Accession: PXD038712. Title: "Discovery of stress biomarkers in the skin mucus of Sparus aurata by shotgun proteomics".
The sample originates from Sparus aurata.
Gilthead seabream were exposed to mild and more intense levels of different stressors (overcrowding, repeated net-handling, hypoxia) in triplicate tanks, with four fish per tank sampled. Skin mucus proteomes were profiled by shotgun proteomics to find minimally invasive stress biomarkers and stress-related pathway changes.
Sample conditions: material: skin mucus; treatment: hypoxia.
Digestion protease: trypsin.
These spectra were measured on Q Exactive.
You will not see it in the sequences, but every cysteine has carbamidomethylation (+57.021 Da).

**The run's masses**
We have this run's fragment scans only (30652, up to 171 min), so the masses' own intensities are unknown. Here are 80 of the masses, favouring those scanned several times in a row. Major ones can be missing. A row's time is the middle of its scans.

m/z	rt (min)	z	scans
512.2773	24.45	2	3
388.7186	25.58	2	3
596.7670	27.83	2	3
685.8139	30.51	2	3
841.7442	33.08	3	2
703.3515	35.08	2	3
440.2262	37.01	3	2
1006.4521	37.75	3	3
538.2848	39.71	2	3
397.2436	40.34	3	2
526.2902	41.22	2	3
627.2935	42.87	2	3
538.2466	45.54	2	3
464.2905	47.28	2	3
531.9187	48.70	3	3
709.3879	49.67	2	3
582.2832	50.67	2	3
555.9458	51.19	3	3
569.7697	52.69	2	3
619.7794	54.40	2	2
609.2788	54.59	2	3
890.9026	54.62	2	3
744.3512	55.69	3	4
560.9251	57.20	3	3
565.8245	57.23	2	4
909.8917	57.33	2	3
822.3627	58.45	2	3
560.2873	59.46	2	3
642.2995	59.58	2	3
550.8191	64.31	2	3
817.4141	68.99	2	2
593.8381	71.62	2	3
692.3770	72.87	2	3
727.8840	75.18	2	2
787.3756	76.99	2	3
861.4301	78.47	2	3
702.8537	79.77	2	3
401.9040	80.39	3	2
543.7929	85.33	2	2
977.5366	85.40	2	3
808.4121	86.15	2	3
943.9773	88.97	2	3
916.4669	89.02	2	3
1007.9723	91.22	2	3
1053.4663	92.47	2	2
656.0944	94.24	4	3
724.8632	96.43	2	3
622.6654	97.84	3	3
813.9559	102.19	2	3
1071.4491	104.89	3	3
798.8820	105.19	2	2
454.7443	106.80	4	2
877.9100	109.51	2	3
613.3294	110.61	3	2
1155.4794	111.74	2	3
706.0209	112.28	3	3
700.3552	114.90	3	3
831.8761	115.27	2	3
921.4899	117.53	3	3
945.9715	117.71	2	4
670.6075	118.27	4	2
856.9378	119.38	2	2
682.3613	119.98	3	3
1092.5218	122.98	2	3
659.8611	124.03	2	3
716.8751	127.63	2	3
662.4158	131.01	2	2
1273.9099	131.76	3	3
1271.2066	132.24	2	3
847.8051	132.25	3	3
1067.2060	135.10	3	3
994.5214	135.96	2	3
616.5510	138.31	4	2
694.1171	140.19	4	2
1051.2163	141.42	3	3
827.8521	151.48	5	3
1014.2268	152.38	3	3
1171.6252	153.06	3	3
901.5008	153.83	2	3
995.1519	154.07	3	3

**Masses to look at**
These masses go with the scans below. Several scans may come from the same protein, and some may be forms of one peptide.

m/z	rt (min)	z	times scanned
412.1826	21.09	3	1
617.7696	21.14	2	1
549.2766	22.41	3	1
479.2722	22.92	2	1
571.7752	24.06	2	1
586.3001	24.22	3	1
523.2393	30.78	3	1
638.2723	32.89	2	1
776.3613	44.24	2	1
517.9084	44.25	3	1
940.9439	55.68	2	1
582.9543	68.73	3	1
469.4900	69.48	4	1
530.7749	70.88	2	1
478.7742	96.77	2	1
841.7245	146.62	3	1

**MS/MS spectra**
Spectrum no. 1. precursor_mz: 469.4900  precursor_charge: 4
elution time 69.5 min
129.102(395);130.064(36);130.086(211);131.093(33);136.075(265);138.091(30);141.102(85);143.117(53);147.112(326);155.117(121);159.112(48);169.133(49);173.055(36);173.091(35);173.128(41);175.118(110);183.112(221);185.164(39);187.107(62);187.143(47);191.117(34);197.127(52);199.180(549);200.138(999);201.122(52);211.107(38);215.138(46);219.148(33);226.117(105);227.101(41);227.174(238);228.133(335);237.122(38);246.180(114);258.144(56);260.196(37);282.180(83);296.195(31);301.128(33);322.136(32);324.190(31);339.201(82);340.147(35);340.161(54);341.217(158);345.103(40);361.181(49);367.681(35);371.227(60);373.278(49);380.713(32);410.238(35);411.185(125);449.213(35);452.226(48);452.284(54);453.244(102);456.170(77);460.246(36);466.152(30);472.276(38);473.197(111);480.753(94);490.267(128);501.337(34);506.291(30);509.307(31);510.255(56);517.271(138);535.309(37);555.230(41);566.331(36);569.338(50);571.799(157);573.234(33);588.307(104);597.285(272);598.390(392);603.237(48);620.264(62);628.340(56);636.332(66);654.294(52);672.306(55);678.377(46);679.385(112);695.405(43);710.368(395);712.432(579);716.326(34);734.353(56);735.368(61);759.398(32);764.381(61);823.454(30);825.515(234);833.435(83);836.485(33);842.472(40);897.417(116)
Identified fragments: y1 (147.112) | y2 (246.180) | y4 (472.276) | y7 (842.472) | y8^2 (490.267) | y9^2 (571.799) | y10^2 (628.340) | b4 (473.197) | b5 (620.264) | y1-18 (129.102) | y1-17 (130.086) | b2-18 (226.117) | b2-17 (227.101) | b3-18 (340.161) | b4-17 (456.170) | b5-17 (603.237) | b6-17 (716.326) | DND internal (345.103) | imm(Y) (136.075)
Peptide call: KDNDFIYHDRVPEVK (high)
Protein: Programmed cell death 6-interacting protein (pdcd6ip, A0A671U1Q6)

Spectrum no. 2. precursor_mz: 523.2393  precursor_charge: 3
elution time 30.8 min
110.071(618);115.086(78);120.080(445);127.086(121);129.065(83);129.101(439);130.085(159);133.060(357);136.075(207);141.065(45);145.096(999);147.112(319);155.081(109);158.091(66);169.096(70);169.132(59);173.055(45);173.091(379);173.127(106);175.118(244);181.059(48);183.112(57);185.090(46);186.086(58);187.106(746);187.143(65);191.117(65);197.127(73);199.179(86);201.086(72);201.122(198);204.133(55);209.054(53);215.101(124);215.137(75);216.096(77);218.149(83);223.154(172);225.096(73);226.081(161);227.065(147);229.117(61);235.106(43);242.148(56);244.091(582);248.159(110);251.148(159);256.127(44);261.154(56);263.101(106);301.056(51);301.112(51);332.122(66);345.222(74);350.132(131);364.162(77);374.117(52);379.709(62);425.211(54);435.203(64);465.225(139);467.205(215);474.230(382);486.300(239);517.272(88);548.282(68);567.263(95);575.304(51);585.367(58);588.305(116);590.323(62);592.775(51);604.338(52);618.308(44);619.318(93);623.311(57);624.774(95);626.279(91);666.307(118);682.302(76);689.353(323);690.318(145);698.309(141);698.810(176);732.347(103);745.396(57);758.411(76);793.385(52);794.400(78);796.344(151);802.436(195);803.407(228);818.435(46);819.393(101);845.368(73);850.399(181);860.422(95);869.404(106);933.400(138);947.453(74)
Identified fragments: y1 (147.112) | y2 (248.159) | y6 (682.302) | y7 (796.344) | y8 (933.400) | y8^2 (467.205) | y10^2 (567.263) | y11^2 (624.774) | y12^2 (698.309) | b2 (173.091) | y1-18 (129.101) | y1-17 (130.085) | y6-64 (618.308) | y7-64 (732.347) | y8-64 (869.404) | y8-64^2 (435.203) | y11-64^2 (592.775) | y12-64^2 (666.307) | b2-18 (155.081) | a2 (145.096) | FDS-18 internal (332.122) | FDS internal (350.132) | imm(H) (110.071) | imm(F) (120.080) | y12^2+i (698.810)
Peptide call: TAFDSIHNSEAM[Oxidation]TK (high)
Protein: Apolipoprotein C-I (A0A2R2UL18)

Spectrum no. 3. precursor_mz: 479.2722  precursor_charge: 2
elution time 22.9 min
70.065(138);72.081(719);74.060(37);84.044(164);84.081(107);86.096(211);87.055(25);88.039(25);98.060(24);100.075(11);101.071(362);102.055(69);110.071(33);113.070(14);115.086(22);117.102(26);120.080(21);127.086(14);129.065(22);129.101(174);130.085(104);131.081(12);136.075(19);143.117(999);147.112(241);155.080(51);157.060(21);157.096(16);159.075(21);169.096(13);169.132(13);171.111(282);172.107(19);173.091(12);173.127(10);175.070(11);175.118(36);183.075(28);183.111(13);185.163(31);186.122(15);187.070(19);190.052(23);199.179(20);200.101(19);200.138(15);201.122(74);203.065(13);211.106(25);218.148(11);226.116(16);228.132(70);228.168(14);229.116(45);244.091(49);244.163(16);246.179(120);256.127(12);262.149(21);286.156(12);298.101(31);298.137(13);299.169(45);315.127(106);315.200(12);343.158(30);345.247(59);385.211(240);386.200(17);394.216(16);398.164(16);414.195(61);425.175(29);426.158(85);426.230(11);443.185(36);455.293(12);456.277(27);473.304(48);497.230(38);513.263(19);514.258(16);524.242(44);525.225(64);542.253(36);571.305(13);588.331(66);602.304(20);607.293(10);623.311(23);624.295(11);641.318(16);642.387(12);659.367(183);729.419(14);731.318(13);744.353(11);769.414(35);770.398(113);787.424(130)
Identified fragments: y1 (147.112) | y2 (246.179) | y3 (345.247) | y4 (473.304) | y5 (588.331) | y6 (659.367) | y7 (787.424) | y7^2 (394.216) | b2 (171.111) | b3 (299.169) | y1-18 (129.101) | y1-17 (130.085) | y2-18 (228.168) | y4-18 (455.293) | y4-17 (456.277) | y5-17 (571.305) | y5-17^2 (286.156) | y7-18 (769.414) | y7-17 (770.398) | y7-18^2 (385.211) | a2 (143.117) | AD-28 internal (159.075) | QA-28 internal (172.107) | AD internal (187.070) | QA internal (200.101) | VQ-28 internal (200.138) | VQ internal (228.132) | DQ internal (244.091) | QAD internal (315.127) | DQV internal (343.158) | VQAD internal (414.195) | QADQ internal (443.185) | imm(V) (72.081) | imm(Q-17) (84.044) | imm(K-17) (84.081) | imm(D) (88.039) | imm(Q) (101.071)
Peptide call: AVQADQVVK (high)
Protein: Programmed cell death 6-interacting protein (pdcd6ip, A0A671U1Q6)

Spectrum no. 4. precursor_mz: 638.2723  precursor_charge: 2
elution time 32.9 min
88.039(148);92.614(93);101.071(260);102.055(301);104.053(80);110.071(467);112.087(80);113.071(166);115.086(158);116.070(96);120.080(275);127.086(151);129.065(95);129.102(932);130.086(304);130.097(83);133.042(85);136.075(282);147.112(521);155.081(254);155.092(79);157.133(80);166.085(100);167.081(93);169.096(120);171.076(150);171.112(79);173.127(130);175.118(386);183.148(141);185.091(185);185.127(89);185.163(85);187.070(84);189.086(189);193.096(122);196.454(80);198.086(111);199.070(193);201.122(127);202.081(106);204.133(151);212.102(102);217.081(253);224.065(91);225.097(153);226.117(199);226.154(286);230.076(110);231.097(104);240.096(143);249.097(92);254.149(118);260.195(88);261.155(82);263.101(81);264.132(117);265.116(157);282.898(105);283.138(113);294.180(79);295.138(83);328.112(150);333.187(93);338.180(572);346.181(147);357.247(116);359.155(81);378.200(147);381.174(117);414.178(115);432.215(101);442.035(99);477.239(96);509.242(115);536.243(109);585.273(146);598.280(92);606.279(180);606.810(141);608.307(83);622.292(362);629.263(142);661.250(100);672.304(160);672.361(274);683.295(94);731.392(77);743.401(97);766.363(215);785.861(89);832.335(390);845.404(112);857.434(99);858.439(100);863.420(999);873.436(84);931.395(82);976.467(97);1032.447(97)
Identified fragments: y1 (175.118) | y3 (346.181) | y4 (509.242) | y5 (672.304) | y6 (832.335) | y7 (931.395) | y8 (1032.447) | b3-17 (328.112) | a1 (101.071) | parent-18^2 (629.263) | imm(D) (88.039) | imm(R-17) (112.087) | imm(C(cam)) (133.042) | imm(Y) (136.075)
Peptide call: QDTVCYYGNR (fairly high)
Protein: Transport and golgi organization 2 homolog (Drosophila) (TANGO2, A0A671YMG7)

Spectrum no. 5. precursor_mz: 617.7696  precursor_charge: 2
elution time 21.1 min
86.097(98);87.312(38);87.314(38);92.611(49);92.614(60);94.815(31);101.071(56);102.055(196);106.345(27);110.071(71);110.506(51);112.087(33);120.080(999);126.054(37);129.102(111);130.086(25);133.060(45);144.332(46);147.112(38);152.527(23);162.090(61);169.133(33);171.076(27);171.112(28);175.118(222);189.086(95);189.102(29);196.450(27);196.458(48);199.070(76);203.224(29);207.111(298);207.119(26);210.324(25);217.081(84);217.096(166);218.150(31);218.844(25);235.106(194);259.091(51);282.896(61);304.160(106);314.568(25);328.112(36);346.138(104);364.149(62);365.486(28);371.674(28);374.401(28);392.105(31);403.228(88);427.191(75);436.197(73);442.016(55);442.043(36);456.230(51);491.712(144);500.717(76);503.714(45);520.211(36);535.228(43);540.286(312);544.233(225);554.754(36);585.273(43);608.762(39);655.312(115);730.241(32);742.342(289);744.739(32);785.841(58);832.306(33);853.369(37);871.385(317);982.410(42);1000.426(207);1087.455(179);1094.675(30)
Identified fragments: y1 (175.118) | y2 (304.160) | y3 (403.228) | y4 (540.286) | y5 (655.312) | y6 (742.342) | y6^2 (371.674) | y7 (871.385) | y7^2 (436.197) | y8 (1000.426) | y8^2 (500.717) | y9 (1087.455) | y9^2 (544.233) | b2 (235.106) | b3 (364.149) | b7 (832.306) | y7-18 (853.369) | y7-18^2 (427.191) | y8-18 (982.410) | y8-18^2 (491.712) | y9-18^2 (535.228) | b2-18 (217.096) | b3-18 (346.138) | a2 (207.111) | parent-18^2 (608.762) | SE-28 internal (189.086) | SE-18 internal (199.070) | SE internal (217.081) | EE internal (259.091) | imm(E) (102.055) | imm(H) (110.071) | imm(R-17) (112.087) | imm(F) (120.080)
Peptide call: FSEESDHVER (high)
Protein: Hemopexin (hpxa, A0A671W147)

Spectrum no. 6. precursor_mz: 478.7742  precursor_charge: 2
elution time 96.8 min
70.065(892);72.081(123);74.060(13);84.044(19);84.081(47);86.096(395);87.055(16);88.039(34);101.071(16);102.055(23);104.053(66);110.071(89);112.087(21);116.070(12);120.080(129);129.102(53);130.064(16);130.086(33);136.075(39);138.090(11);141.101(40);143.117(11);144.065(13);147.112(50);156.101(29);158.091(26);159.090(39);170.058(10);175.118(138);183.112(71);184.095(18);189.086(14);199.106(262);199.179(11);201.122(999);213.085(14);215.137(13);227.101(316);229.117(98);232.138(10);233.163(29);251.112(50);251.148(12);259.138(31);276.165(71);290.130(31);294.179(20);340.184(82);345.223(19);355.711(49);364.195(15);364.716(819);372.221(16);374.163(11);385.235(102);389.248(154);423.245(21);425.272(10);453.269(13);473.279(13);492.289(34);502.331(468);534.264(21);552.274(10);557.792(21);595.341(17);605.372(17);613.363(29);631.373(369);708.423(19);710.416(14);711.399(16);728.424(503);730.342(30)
Identified fragments: y1 (175.118) | y2 (276.165) | y3 (389.248) | y4 (502.331) | y5 (631.373) | y6 (728.424) | y6^2 (364.716) | b2 (229.117) | y1-17 (158.091) | y2-17 (259.138) | y3-17 (372.221) | y5-18 (613.363) | y6-18 (710.416) | y6-17 (711.399) | y6-18^2 (355.711) | a1 (88.039) | a2 (201.122) | PE-28 internal (199.106) | LT internal (215.137) | PE internal (227.101) | LPE internal (340.184) | LPEL internal (453.269) | imm(P) (70.065) | imm(T) (74.060) | imm(E-18) (84.044) | imm(L/I) (86.096) | imm(E) (102.055) | imm(R-17) (112.087)
Peptide call: DLPELLTR (high)
Protein: Programmed cell death 6-interacting protein (pdcd6ip, A0A671U1Q6)

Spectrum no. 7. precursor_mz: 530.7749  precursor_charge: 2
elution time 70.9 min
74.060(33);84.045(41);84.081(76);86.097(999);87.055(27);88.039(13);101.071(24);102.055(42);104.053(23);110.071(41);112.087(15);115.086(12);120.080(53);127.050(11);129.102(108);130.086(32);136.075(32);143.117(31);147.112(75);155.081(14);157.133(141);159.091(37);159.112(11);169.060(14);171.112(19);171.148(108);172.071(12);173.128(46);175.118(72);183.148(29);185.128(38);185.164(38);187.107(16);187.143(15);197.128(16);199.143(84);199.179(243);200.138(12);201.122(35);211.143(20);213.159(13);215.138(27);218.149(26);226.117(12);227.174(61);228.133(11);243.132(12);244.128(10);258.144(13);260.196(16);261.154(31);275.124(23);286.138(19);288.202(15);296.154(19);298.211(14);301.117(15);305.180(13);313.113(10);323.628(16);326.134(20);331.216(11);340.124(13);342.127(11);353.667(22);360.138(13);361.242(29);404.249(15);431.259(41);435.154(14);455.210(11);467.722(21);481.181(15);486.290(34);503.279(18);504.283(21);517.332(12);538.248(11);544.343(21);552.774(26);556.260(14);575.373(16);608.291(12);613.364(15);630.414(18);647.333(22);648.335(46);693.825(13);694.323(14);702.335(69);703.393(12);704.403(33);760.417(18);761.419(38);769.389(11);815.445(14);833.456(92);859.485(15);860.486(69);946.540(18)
Identified fragments: y1 (147.112) | y2 (261.154) | y4 (431.259) | y5 (544.343) | y1-18 (129.102) | y1-17 (130.086) | y2-17 (244.128) | b2-18 (169.060) | b4-18 (313.113) | a1 (102.055) | imm(E-18) (84.045) | imm(K-17) (84.081) | imm(L/I) (86.097) | imm(N) (87.055) | imm(W) (159.091)
Peptide call: EGGSWLGINK (fairly high)
Protein: Transport and golgi organization 2 homolog (Drosophila) (TANGO2, A0A671YMG7)

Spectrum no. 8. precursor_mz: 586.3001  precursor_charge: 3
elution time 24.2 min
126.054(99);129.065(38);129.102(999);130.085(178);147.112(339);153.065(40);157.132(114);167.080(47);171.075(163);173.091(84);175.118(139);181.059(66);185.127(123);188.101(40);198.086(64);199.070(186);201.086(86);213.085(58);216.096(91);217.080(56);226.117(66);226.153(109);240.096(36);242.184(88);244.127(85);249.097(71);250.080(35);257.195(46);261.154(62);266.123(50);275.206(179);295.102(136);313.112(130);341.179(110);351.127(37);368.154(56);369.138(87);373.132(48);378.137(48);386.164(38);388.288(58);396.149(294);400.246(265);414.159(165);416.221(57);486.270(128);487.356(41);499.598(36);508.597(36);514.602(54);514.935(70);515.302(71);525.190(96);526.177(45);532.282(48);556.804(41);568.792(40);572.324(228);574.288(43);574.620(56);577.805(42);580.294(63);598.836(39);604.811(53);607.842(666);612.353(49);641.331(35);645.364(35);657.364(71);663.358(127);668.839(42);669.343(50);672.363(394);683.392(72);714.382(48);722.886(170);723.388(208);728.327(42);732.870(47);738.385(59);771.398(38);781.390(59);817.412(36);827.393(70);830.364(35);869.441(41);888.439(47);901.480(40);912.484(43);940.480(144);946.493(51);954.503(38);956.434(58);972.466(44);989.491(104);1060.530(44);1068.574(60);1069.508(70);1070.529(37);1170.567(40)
Identified fragments: y1 (147.112) | y2 (275.206) | y3 (388.288) | y4 (487.356) | y8^2 (515.302) | y9^2 (572.324) | y10^2 (607.842) | y11^2 (672.363) | y12^2 (722.886) | b2 (199.070) | b3 (313.112) | b4 (414.159) | y1-18 (129.102) | y1-17 (130.085) | y2-18 (257.195) | y10-18^2 (598.836) | y11-18^2 (663.358) | y13-17^2 (771.398) | b2-18 (181.059) | b3-18 (295.102) | b4-18 (396.149) | b5-18 (525.190) | b5-17 (526.177) | a2 (171.075) | a4 (386.164) | parent-18^3 (580.294) | y12^2+i (723.388)
Peptide call: [Gln->pyro-Glu]-QSNTEANQREEVLKK (high)
Protein: Programmed cell death 6-interacting protein (pdcd6ip, A0A671U1Q6)

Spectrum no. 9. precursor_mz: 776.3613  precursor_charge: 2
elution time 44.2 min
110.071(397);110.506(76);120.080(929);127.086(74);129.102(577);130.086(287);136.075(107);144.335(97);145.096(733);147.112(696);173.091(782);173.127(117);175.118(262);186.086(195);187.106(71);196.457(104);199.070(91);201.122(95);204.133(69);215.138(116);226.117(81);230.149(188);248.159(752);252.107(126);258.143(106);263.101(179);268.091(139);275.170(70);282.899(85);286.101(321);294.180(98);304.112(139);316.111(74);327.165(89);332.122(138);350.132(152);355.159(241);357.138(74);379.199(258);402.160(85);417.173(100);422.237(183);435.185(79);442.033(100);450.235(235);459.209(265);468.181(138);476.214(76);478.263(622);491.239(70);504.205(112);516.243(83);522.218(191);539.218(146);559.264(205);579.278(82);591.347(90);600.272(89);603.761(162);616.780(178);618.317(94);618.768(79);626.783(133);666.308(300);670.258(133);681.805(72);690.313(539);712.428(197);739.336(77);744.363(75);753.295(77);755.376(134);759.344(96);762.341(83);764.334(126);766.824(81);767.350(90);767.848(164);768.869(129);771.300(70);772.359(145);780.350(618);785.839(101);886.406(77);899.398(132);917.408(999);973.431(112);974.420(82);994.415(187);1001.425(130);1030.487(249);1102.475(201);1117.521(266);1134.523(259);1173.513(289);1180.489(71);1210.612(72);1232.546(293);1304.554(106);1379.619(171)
Relative to scan 2, the neutral mass is about 15.99 Da lighter. The peaks in common include that scan's b2, y1 and y2. Moved by the same mass, divided by the ion's charge: scan 2's y6 to 666.308, y7 to 780.350, y8 to 917.408, y8^2 to 459.209, y10^2 to 559.264.
Identified fragments: y1 (147.112) | y2 (248.159) | y3 (379.199) | y4 (450.235) | y5 (579.278) | y6 (666.308) | y7 (780.350) | y8 (917.408) | y8^2 (459.209) | y9 (1030.487) | y10 (1117.521) | y10^2 (559.264) | y11 (1232.546) | y11^2 (616.780) | y12 (1379.619) | y12^2 (690.313) | b2 (173.091) | b4 (435.185) | b5 (522.218) | b7 (772.359) | b8 (886.406) | b9 (973.431) | b10 (1102.475) | b11 (1173.513) | b12 (1304.554) | y1-18 (129.102) | y1-17 (130.086) | y2-18 (230.149) | y7-18 (762.341) | y8-18 (899.398) | y12-17^2 (681.805) | b4-18 (417.173) | b5-18 (504.205) | a2 (145.096) | a7 (744.363) | parent-18^2 (767.350) | parent-17^2 (767.848) | SI-28 internal (173.127) | SI internal (201.122) | HN internal (252.107) | FD internal (263.101) | FDS-18 internal (332.122) | FDS internal (350.132) | NSEA internal (402.160) | HNSE internal (468.181) | imm(H) (110.071) | imm(F) (120.080)
Peptide call: TAFDSIHNSEAMTK (high)
Protein: Apolipoprotein C-I (A0A2R2UL18)
Probable second peptide in the scan: ELEDATESADAMNR/2 at m/z 776.33, with y1 (175.118) | y4 (491.239) | y7 (764.334) | y9 (994.415) | y11 (1180.489)

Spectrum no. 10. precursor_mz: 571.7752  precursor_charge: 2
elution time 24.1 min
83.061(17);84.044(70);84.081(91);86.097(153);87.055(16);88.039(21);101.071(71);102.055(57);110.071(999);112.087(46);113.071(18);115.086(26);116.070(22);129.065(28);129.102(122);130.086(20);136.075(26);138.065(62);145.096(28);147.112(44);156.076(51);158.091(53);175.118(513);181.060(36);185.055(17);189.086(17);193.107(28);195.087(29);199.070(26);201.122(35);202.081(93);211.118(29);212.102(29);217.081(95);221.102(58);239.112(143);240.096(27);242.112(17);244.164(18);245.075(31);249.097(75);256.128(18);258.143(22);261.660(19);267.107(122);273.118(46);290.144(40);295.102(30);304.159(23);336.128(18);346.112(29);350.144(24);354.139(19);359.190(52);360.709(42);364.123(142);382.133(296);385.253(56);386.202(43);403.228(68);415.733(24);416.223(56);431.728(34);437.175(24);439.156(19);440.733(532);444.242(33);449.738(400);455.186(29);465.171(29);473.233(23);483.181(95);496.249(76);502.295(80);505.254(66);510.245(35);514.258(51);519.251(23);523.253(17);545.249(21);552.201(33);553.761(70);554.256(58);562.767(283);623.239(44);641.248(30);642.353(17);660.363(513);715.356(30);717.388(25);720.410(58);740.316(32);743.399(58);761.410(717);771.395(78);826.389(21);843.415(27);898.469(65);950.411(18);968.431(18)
Identified fragments: y1 (175.118) | y2 (290.144) | y3 (403.228) | y4 (502.295) | y6 (660.363) | y7 (761.410) | y8 (898.469) | y8^2 (449.738) | y9^2 (514.258) | b2 (245.075) | b3 (382.133) | b4 (483.181) | b6 (641.248) | b7 (740.316) | b9 (968.431) | y1-17 (158.091) | y2-17 (273.118) | y3-17 (386.202) | y6-18 (642.353) | y7-18 (743.399) | y8-18^2 (440.733) | y9-18^2 (505.254) | b3-18 (364.123) | b4-18 (465.171) | b5-18 (552.201) | b6-18 (623.239) | b9-18 (950.411) | a1 (88.039) | a2 (217.081) | a3 (354.139) | a4 (455.186) | parent-18^2 (562.767) | TS internal (189.086) | HT-28 internal (211.118) | HT-18 internal (221.102) | HT internal (239.112) | EH-18 internal (249.097) | SAV internal (258.143) | EH internal (267.107) | TSAV internal (359.190) | imm(E-18) (84.044) | imm(L/I) (86.097) | imm(E) (102.055) | imm(H) (110.071) | imm(R-17) (112.087)
Peptide call: DEHTSAVLDR (high)
Protein: Hemopexin (hpxa, A0A671W147)

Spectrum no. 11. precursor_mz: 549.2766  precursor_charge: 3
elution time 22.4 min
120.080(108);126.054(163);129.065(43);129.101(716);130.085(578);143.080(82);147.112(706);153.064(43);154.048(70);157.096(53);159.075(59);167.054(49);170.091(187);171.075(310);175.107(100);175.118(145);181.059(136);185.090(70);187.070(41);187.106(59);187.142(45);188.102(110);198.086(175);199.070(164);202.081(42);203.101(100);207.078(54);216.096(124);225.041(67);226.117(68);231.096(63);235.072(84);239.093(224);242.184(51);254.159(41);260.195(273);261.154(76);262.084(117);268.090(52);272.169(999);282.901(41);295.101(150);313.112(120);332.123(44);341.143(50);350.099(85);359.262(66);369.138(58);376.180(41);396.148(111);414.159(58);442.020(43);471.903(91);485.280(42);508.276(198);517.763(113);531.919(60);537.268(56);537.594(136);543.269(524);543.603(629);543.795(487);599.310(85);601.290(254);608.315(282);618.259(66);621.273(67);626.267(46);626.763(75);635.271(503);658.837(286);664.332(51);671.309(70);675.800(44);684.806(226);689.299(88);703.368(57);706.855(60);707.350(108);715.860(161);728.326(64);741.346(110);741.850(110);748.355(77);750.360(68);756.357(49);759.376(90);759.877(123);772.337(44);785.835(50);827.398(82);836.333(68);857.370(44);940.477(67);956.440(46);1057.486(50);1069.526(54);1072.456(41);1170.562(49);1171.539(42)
Identified fragments: y1 (147.112) | y2 (260.195) | y3 (359.262) | y8^2 (508.276) | y9^2 (543.795) | y10^2 (608.315) | y11^2 (658.837) | y12^2 (715.860) | y13^2 (759.376) | b2 (216.096) | y1-18 (129.101) | y1-17 (130.085) | y2-18 (242.184) | y10-18^2 (599.310) | y12-18^2 (706.855) | y12-17^2 (707.350) | b2-18 (198.086) | b2-17 (199.070) | b3-17 (313.112) | b4-17 (414.159) | b11-18^2 (635.271) | b12-18^2 (684.806) | b13-18^2 (741.346) | a2 (188.102) | parent-18^3 (543.269) | SN internal (202.081) | TE-28 internal (203.101) | TE internal (231.096) | parent-18^3+i (543.603) | b13-18^2+i (741.850) | y13^2+i (759.877)
Peptide call: QSNTEANQREEVLK (high)
Protein: Programmed cell death 6-interacting protein (pdcd6ip, A0A671U1Q6)

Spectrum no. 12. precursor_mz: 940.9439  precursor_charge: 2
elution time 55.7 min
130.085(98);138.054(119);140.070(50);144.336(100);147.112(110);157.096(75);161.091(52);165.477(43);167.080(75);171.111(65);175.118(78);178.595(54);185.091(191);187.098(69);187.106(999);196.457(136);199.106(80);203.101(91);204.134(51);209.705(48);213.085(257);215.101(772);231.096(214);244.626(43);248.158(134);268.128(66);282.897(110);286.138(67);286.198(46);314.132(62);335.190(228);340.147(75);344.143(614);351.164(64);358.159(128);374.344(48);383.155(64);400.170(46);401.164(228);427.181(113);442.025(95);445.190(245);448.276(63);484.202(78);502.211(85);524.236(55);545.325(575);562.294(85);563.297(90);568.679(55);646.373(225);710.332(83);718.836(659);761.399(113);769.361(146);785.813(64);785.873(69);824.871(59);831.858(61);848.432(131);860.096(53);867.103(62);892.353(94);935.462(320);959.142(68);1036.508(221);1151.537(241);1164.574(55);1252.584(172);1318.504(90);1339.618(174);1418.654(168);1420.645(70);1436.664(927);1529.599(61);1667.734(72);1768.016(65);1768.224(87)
Identified fragments: y1 (147.112) | y2 (248.158) | y3 (335.190) | y4 (448.276) | y5 (545.325) | y6 (646.373) | y7 (761.399) | y8 (848.432) | y9 (935.462) | y10 (1036.508) | y11 (1151.537) | y12 (1252.584) | y13 (1339.618) | y14 (1436.664) | y14^2 (718.836) | y15^2 (769.361) | b2 (215.101) | b3 (344.143) | b4 (445.190) | y1-17 (130.085) | y14-18 (1418.654) | y16-18^2 (824.871) | b4-18 (427.181) | b5-18 (524.236) | a2 (187.106) | PS-28 internal (157.096) | PS-18 internal (167.080) | TP-28 internal (171.111) | PS internal (185.091) | TP internal (199.106) | ET-28 internal (203.101) | ET-18 internal (213.085) | ET internal (231.096) | TPS-18 internal (268.128) | TPS internal (286.138) | DTP internal (314.132) | PSTD internal (401.164) | PSTDT internal (502.211)
Peptide call: DVETPSTDTSSDTPLSTK (fairly high)
Protein: Uncharacterized protein (LOC115573300, A0A671X5H1)

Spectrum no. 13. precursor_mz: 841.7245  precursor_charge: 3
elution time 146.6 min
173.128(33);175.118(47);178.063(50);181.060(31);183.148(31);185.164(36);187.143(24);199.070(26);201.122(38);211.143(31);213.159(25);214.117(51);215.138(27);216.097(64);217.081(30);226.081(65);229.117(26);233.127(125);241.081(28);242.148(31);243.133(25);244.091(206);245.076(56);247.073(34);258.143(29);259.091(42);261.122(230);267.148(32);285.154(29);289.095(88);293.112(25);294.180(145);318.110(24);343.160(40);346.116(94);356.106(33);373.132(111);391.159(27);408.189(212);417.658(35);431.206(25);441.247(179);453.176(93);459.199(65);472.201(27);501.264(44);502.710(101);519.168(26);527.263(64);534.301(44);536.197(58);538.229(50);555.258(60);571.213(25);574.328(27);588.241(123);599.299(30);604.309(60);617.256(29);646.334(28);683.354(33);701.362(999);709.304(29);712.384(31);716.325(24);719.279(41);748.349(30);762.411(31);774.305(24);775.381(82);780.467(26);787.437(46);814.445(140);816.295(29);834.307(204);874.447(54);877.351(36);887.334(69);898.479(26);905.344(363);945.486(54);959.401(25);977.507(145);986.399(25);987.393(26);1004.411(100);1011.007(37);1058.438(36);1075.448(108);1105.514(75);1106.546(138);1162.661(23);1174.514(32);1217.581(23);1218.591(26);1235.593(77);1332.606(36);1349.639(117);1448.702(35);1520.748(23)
Identified fragments: y2 (294.180) | y3 (441.247) | y4 (604.309) | y5 (701.362) | y6 (814.445) | y7 (977.507) | y8 (1106.546) | y9 (1235.593) | y10 (1349.639) | y11 (1448.702) | b2 (289.095) | b3 (346.116) | b4 (459.199) | b5 (588.241) | b6 (719.279) | b7 (834.307) | b8 (905.344) | b9 (1004.411) | b10 (1075.448) | b11 (1174.514) | y9-18 (1217.581) | y10-17 (1332.606) | b5-17 (571.213) | b7-18 (816.295) | b8-18 (887.334) | b9-18 (986.399) | b9-17 (987.393) | a4 (431.206) | a8 (877.351) | IP-28 internal (183.148) | IP internal (211.143) | VN internal (214.117) | LE-28 internal (215.138) | NE-28 internal (216.097) | NE-18 internal (226.081) | PY-28 internal (233.127) | EE-18 internal (241.081) | AVA internal (242.148) | LE internal (243.133) | NE internal (244.091) | MD internal (247.073) | EE internal (259.091) | PY internal (261.122) | AVN internal (285.154) | EY internal (293.112) | MDA internal (318.110) | VNE internal (343.160) | NEE internal (373.132) | PYF internal (408.189) | VNEE internal (472.201) | NEEY internal (536.197) | PYFF internal (555.258) | y9-18+i (1218.591)
Peptide call: CQGLEMDAVAVNEEYIPYFFK (high)
Protein: Hemopexin (hpxa, A0A671W147)

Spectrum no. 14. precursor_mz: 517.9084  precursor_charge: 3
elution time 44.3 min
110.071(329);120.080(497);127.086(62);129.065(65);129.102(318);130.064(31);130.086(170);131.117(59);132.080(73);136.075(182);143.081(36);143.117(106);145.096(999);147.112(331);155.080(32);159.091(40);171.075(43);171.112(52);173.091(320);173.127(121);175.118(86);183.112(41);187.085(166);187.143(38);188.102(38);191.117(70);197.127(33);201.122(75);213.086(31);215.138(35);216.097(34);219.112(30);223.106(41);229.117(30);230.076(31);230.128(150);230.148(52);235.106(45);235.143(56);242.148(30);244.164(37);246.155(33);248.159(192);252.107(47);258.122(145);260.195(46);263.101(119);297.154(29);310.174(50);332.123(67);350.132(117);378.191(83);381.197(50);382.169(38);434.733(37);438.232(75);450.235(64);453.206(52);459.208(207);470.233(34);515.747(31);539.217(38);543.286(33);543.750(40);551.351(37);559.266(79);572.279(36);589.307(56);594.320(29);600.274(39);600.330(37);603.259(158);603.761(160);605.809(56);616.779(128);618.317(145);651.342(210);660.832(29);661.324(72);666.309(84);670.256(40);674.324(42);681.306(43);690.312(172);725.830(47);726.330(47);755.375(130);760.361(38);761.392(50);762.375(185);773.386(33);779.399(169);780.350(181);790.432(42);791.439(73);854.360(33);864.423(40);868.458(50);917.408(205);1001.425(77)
The same neutral mass as scan 9, in a different charge state and at about the same time. Shared peaks include that scan's y4, y6, y7, y8, y8^2, y10^2, y11^2 and y12^2.
Identified fragments: y1 (147.112) | y2 (248.159) | y4 (450.235) | y6 (666.309) | y7 (780.350) | y8 (917.408) | y8^2 (459.208) | y9^2 (515.747) | y10^2 (559.266) | y11^2 (616.779) | y12^2 (690.312) | y13^2 (725.830) | b2 (173.091) | y1-18 (129.102) | y1-17 (130.086) | y2-18 (230.148) | y7-17^2 (382.169) | y12-18^2 (681.306) | b2-18 (155.080) | a2 (145.096) | SI-28 internal (173.127) | SI-18 internal (183.112) | AF-28 internal (191.117) | SI internal (201.122) | AF internal (219.112) | FD-28 internal (235.106) | HN internal (252.107) | FD internal (263.101) | EAM internal (332.123) | FDS internal (350.132) | DSIH internal (453.206) | imm(H) (110.071) | imm(F) (120.080) | y13^2+i (726.330)
Peptide call: TAFDSIHNSEAMTK (high)
Protein: Apolipoprotein C-I (A0A2R2UL18)

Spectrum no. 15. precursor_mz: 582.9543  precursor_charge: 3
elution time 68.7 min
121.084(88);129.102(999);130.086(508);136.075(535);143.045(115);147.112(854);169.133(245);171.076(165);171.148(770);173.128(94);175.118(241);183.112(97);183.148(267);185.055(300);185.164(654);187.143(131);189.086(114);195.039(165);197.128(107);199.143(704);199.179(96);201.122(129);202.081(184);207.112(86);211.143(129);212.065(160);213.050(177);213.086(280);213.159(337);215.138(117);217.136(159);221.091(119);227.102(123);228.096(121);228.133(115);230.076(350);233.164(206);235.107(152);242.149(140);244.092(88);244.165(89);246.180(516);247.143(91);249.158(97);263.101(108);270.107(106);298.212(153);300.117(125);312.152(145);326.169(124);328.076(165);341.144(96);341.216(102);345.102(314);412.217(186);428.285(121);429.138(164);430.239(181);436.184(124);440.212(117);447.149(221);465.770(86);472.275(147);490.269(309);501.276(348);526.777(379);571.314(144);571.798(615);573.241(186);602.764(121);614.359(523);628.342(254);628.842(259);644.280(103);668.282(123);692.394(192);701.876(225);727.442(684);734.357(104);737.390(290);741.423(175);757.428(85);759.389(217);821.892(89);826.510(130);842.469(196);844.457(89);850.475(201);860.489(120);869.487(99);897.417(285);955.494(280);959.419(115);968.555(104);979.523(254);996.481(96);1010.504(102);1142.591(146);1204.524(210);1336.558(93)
Compared with scan 1, the neutral mass is about 128.09 Da lighter. Recurring here: that scan's y1, y2, y4, y7, y8^2, y9^2 and y10^2. Moved by the same mass: scan 1's b4 to 345.102 (b3 here).
Identified fragments: y1 (147.112) | y2 (246.180) | y4 (472.275) | y6 (727.442) | y7 (842.469) | y8 (979.523) | y8^2 (490.269) | y9 (1142.591) | y9^2 (571.798) | y10^2 (628.342) | y11^2 (701.876) | y12^2 (759.389) | b2 (230.076) | b3 (345.102) | y1-18 (129.102) | y1-17 (130.086) | b2-18 (212.065) | b2-17 (213.050) | b3-17 (328.076) | a2 (202.081) | VPE internal (326.169) | imm(Y) (136.075) | y10^2+i (628.842)
Peptide call: DNDFIYHDRVPEVK (high)
Protein: Programmed cell death 6-interacting protein (pdcd6ip, A0A671U1Q6)

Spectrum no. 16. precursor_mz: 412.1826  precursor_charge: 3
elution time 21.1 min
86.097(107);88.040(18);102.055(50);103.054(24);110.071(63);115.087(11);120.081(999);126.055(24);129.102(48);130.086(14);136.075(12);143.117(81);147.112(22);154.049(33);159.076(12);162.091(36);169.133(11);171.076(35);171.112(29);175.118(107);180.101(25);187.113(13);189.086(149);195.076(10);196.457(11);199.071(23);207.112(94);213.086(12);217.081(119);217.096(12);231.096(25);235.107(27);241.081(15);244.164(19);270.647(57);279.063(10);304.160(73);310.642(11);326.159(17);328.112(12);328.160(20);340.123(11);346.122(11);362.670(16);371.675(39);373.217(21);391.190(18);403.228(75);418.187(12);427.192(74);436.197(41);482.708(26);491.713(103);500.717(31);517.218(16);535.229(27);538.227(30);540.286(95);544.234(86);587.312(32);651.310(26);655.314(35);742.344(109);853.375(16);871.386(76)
The same neutral mass as scan 5, at another charge and at about the same time. Recurring here: scan 5's y4, y5, y6, y6^2, y7, y7^2, y8^2 and y9^2.
Identified fragments: y1 (175.118) | y2 (304.160) | y3 (403.228) | y4 (540.286) | y4^2 (270.647) | y5 (655.314) | y5^2 (328.160) | y6 (742.344) | y6^2 (371.675) | y7 (871.386) | y7^2 (436.197) | y8^2 (500.717) | y9^2 (544.234) | b2 (235.107) | y6-18^2 (362.670) | y7-18 (853.375) | y7-18^2 (427.192) | y8-18^2 (491.713) | y9-18^2 (535.229) | b2-18 (217.096) | a2 (207.112) | SE-28 internal (189.086) | SE-18 internal (199.071) | SE internal (217.081) | SEE-18 internal (328.112) | SDH internal (340.123) | SEE internal (346.122) | imm(D) (88.040) | imm(E) (102.055) | imm(H) (110.071) | imm(F) (120.081)
Peptide call: FSEESDHVER (high)
Protein: Hemopexin (hpxa, A0A671W147)

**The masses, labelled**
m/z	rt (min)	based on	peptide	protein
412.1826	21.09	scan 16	FSEESDHVER	hpxa
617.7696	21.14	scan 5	FSEESDHVER	hpxa
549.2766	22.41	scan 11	QSNTEANQREEVLK	pdcd6ip
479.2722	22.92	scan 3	AVQADQVVK	pdcd6ip
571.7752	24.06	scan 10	DEHTSAVLDR	hpxa
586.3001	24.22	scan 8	[Gln->pyro-Glu]-QSNTEANQREEVLKK	pdcd6ip
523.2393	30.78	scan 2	TAFDSIHNSEAM[Oxidation]TK	Apolipoprotein C-I (A0A2R2UL18)
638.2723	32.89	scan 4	QDTVCYYGNR	TANGO2
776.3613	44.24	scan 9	TAFDSIHNSEAMTK	Apolipoprotein C-I (A0A2R2UL18)
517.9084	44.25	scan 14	TAFDSIHNSEAMTK	Apolipoprotein C-I (A0A2R2UL18)
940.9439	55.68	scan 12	DVETPSTDTSSDTPLSTK	Uncharacterized protein (A0A671X5H1)
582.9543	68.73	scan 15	DNDFIYHDRVPEVK	pdcd6ip
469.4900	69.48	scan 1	KDNDFIYHDRVPEVK	pdcd6ip
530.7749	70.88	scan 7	EGGSWLGINK	TANGO2
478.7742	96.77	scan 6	DLPELLTR	pdcd6ip
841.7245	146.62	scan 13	CQGLEMDAVAVNEEYIPYFFK	hpxa

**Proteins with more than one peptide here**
- Scans 1, 3, 6, 8, 11 and 15: 6 peptides of Programmed cell death 6-interacting protein (pdcd6ip, A0A671U1Q6). These scans cover residues 312-326, 438-445, 501-509 and 640-654 of its 935 residues.
- Scans 4 and 7: 2 peptides of Transport and golgi organization 2 homolog (Drosophila) (TANGO2, A0A671YMG7). These scans cover residues 57-66 and 131-140 of its 276 residues.
- Scans 5, 10, 13 and 16: 3 peptides of Hemopexin (hpxa, A0A671W147). These scans cover residues 20-50 and 224-233 of its 425 residues.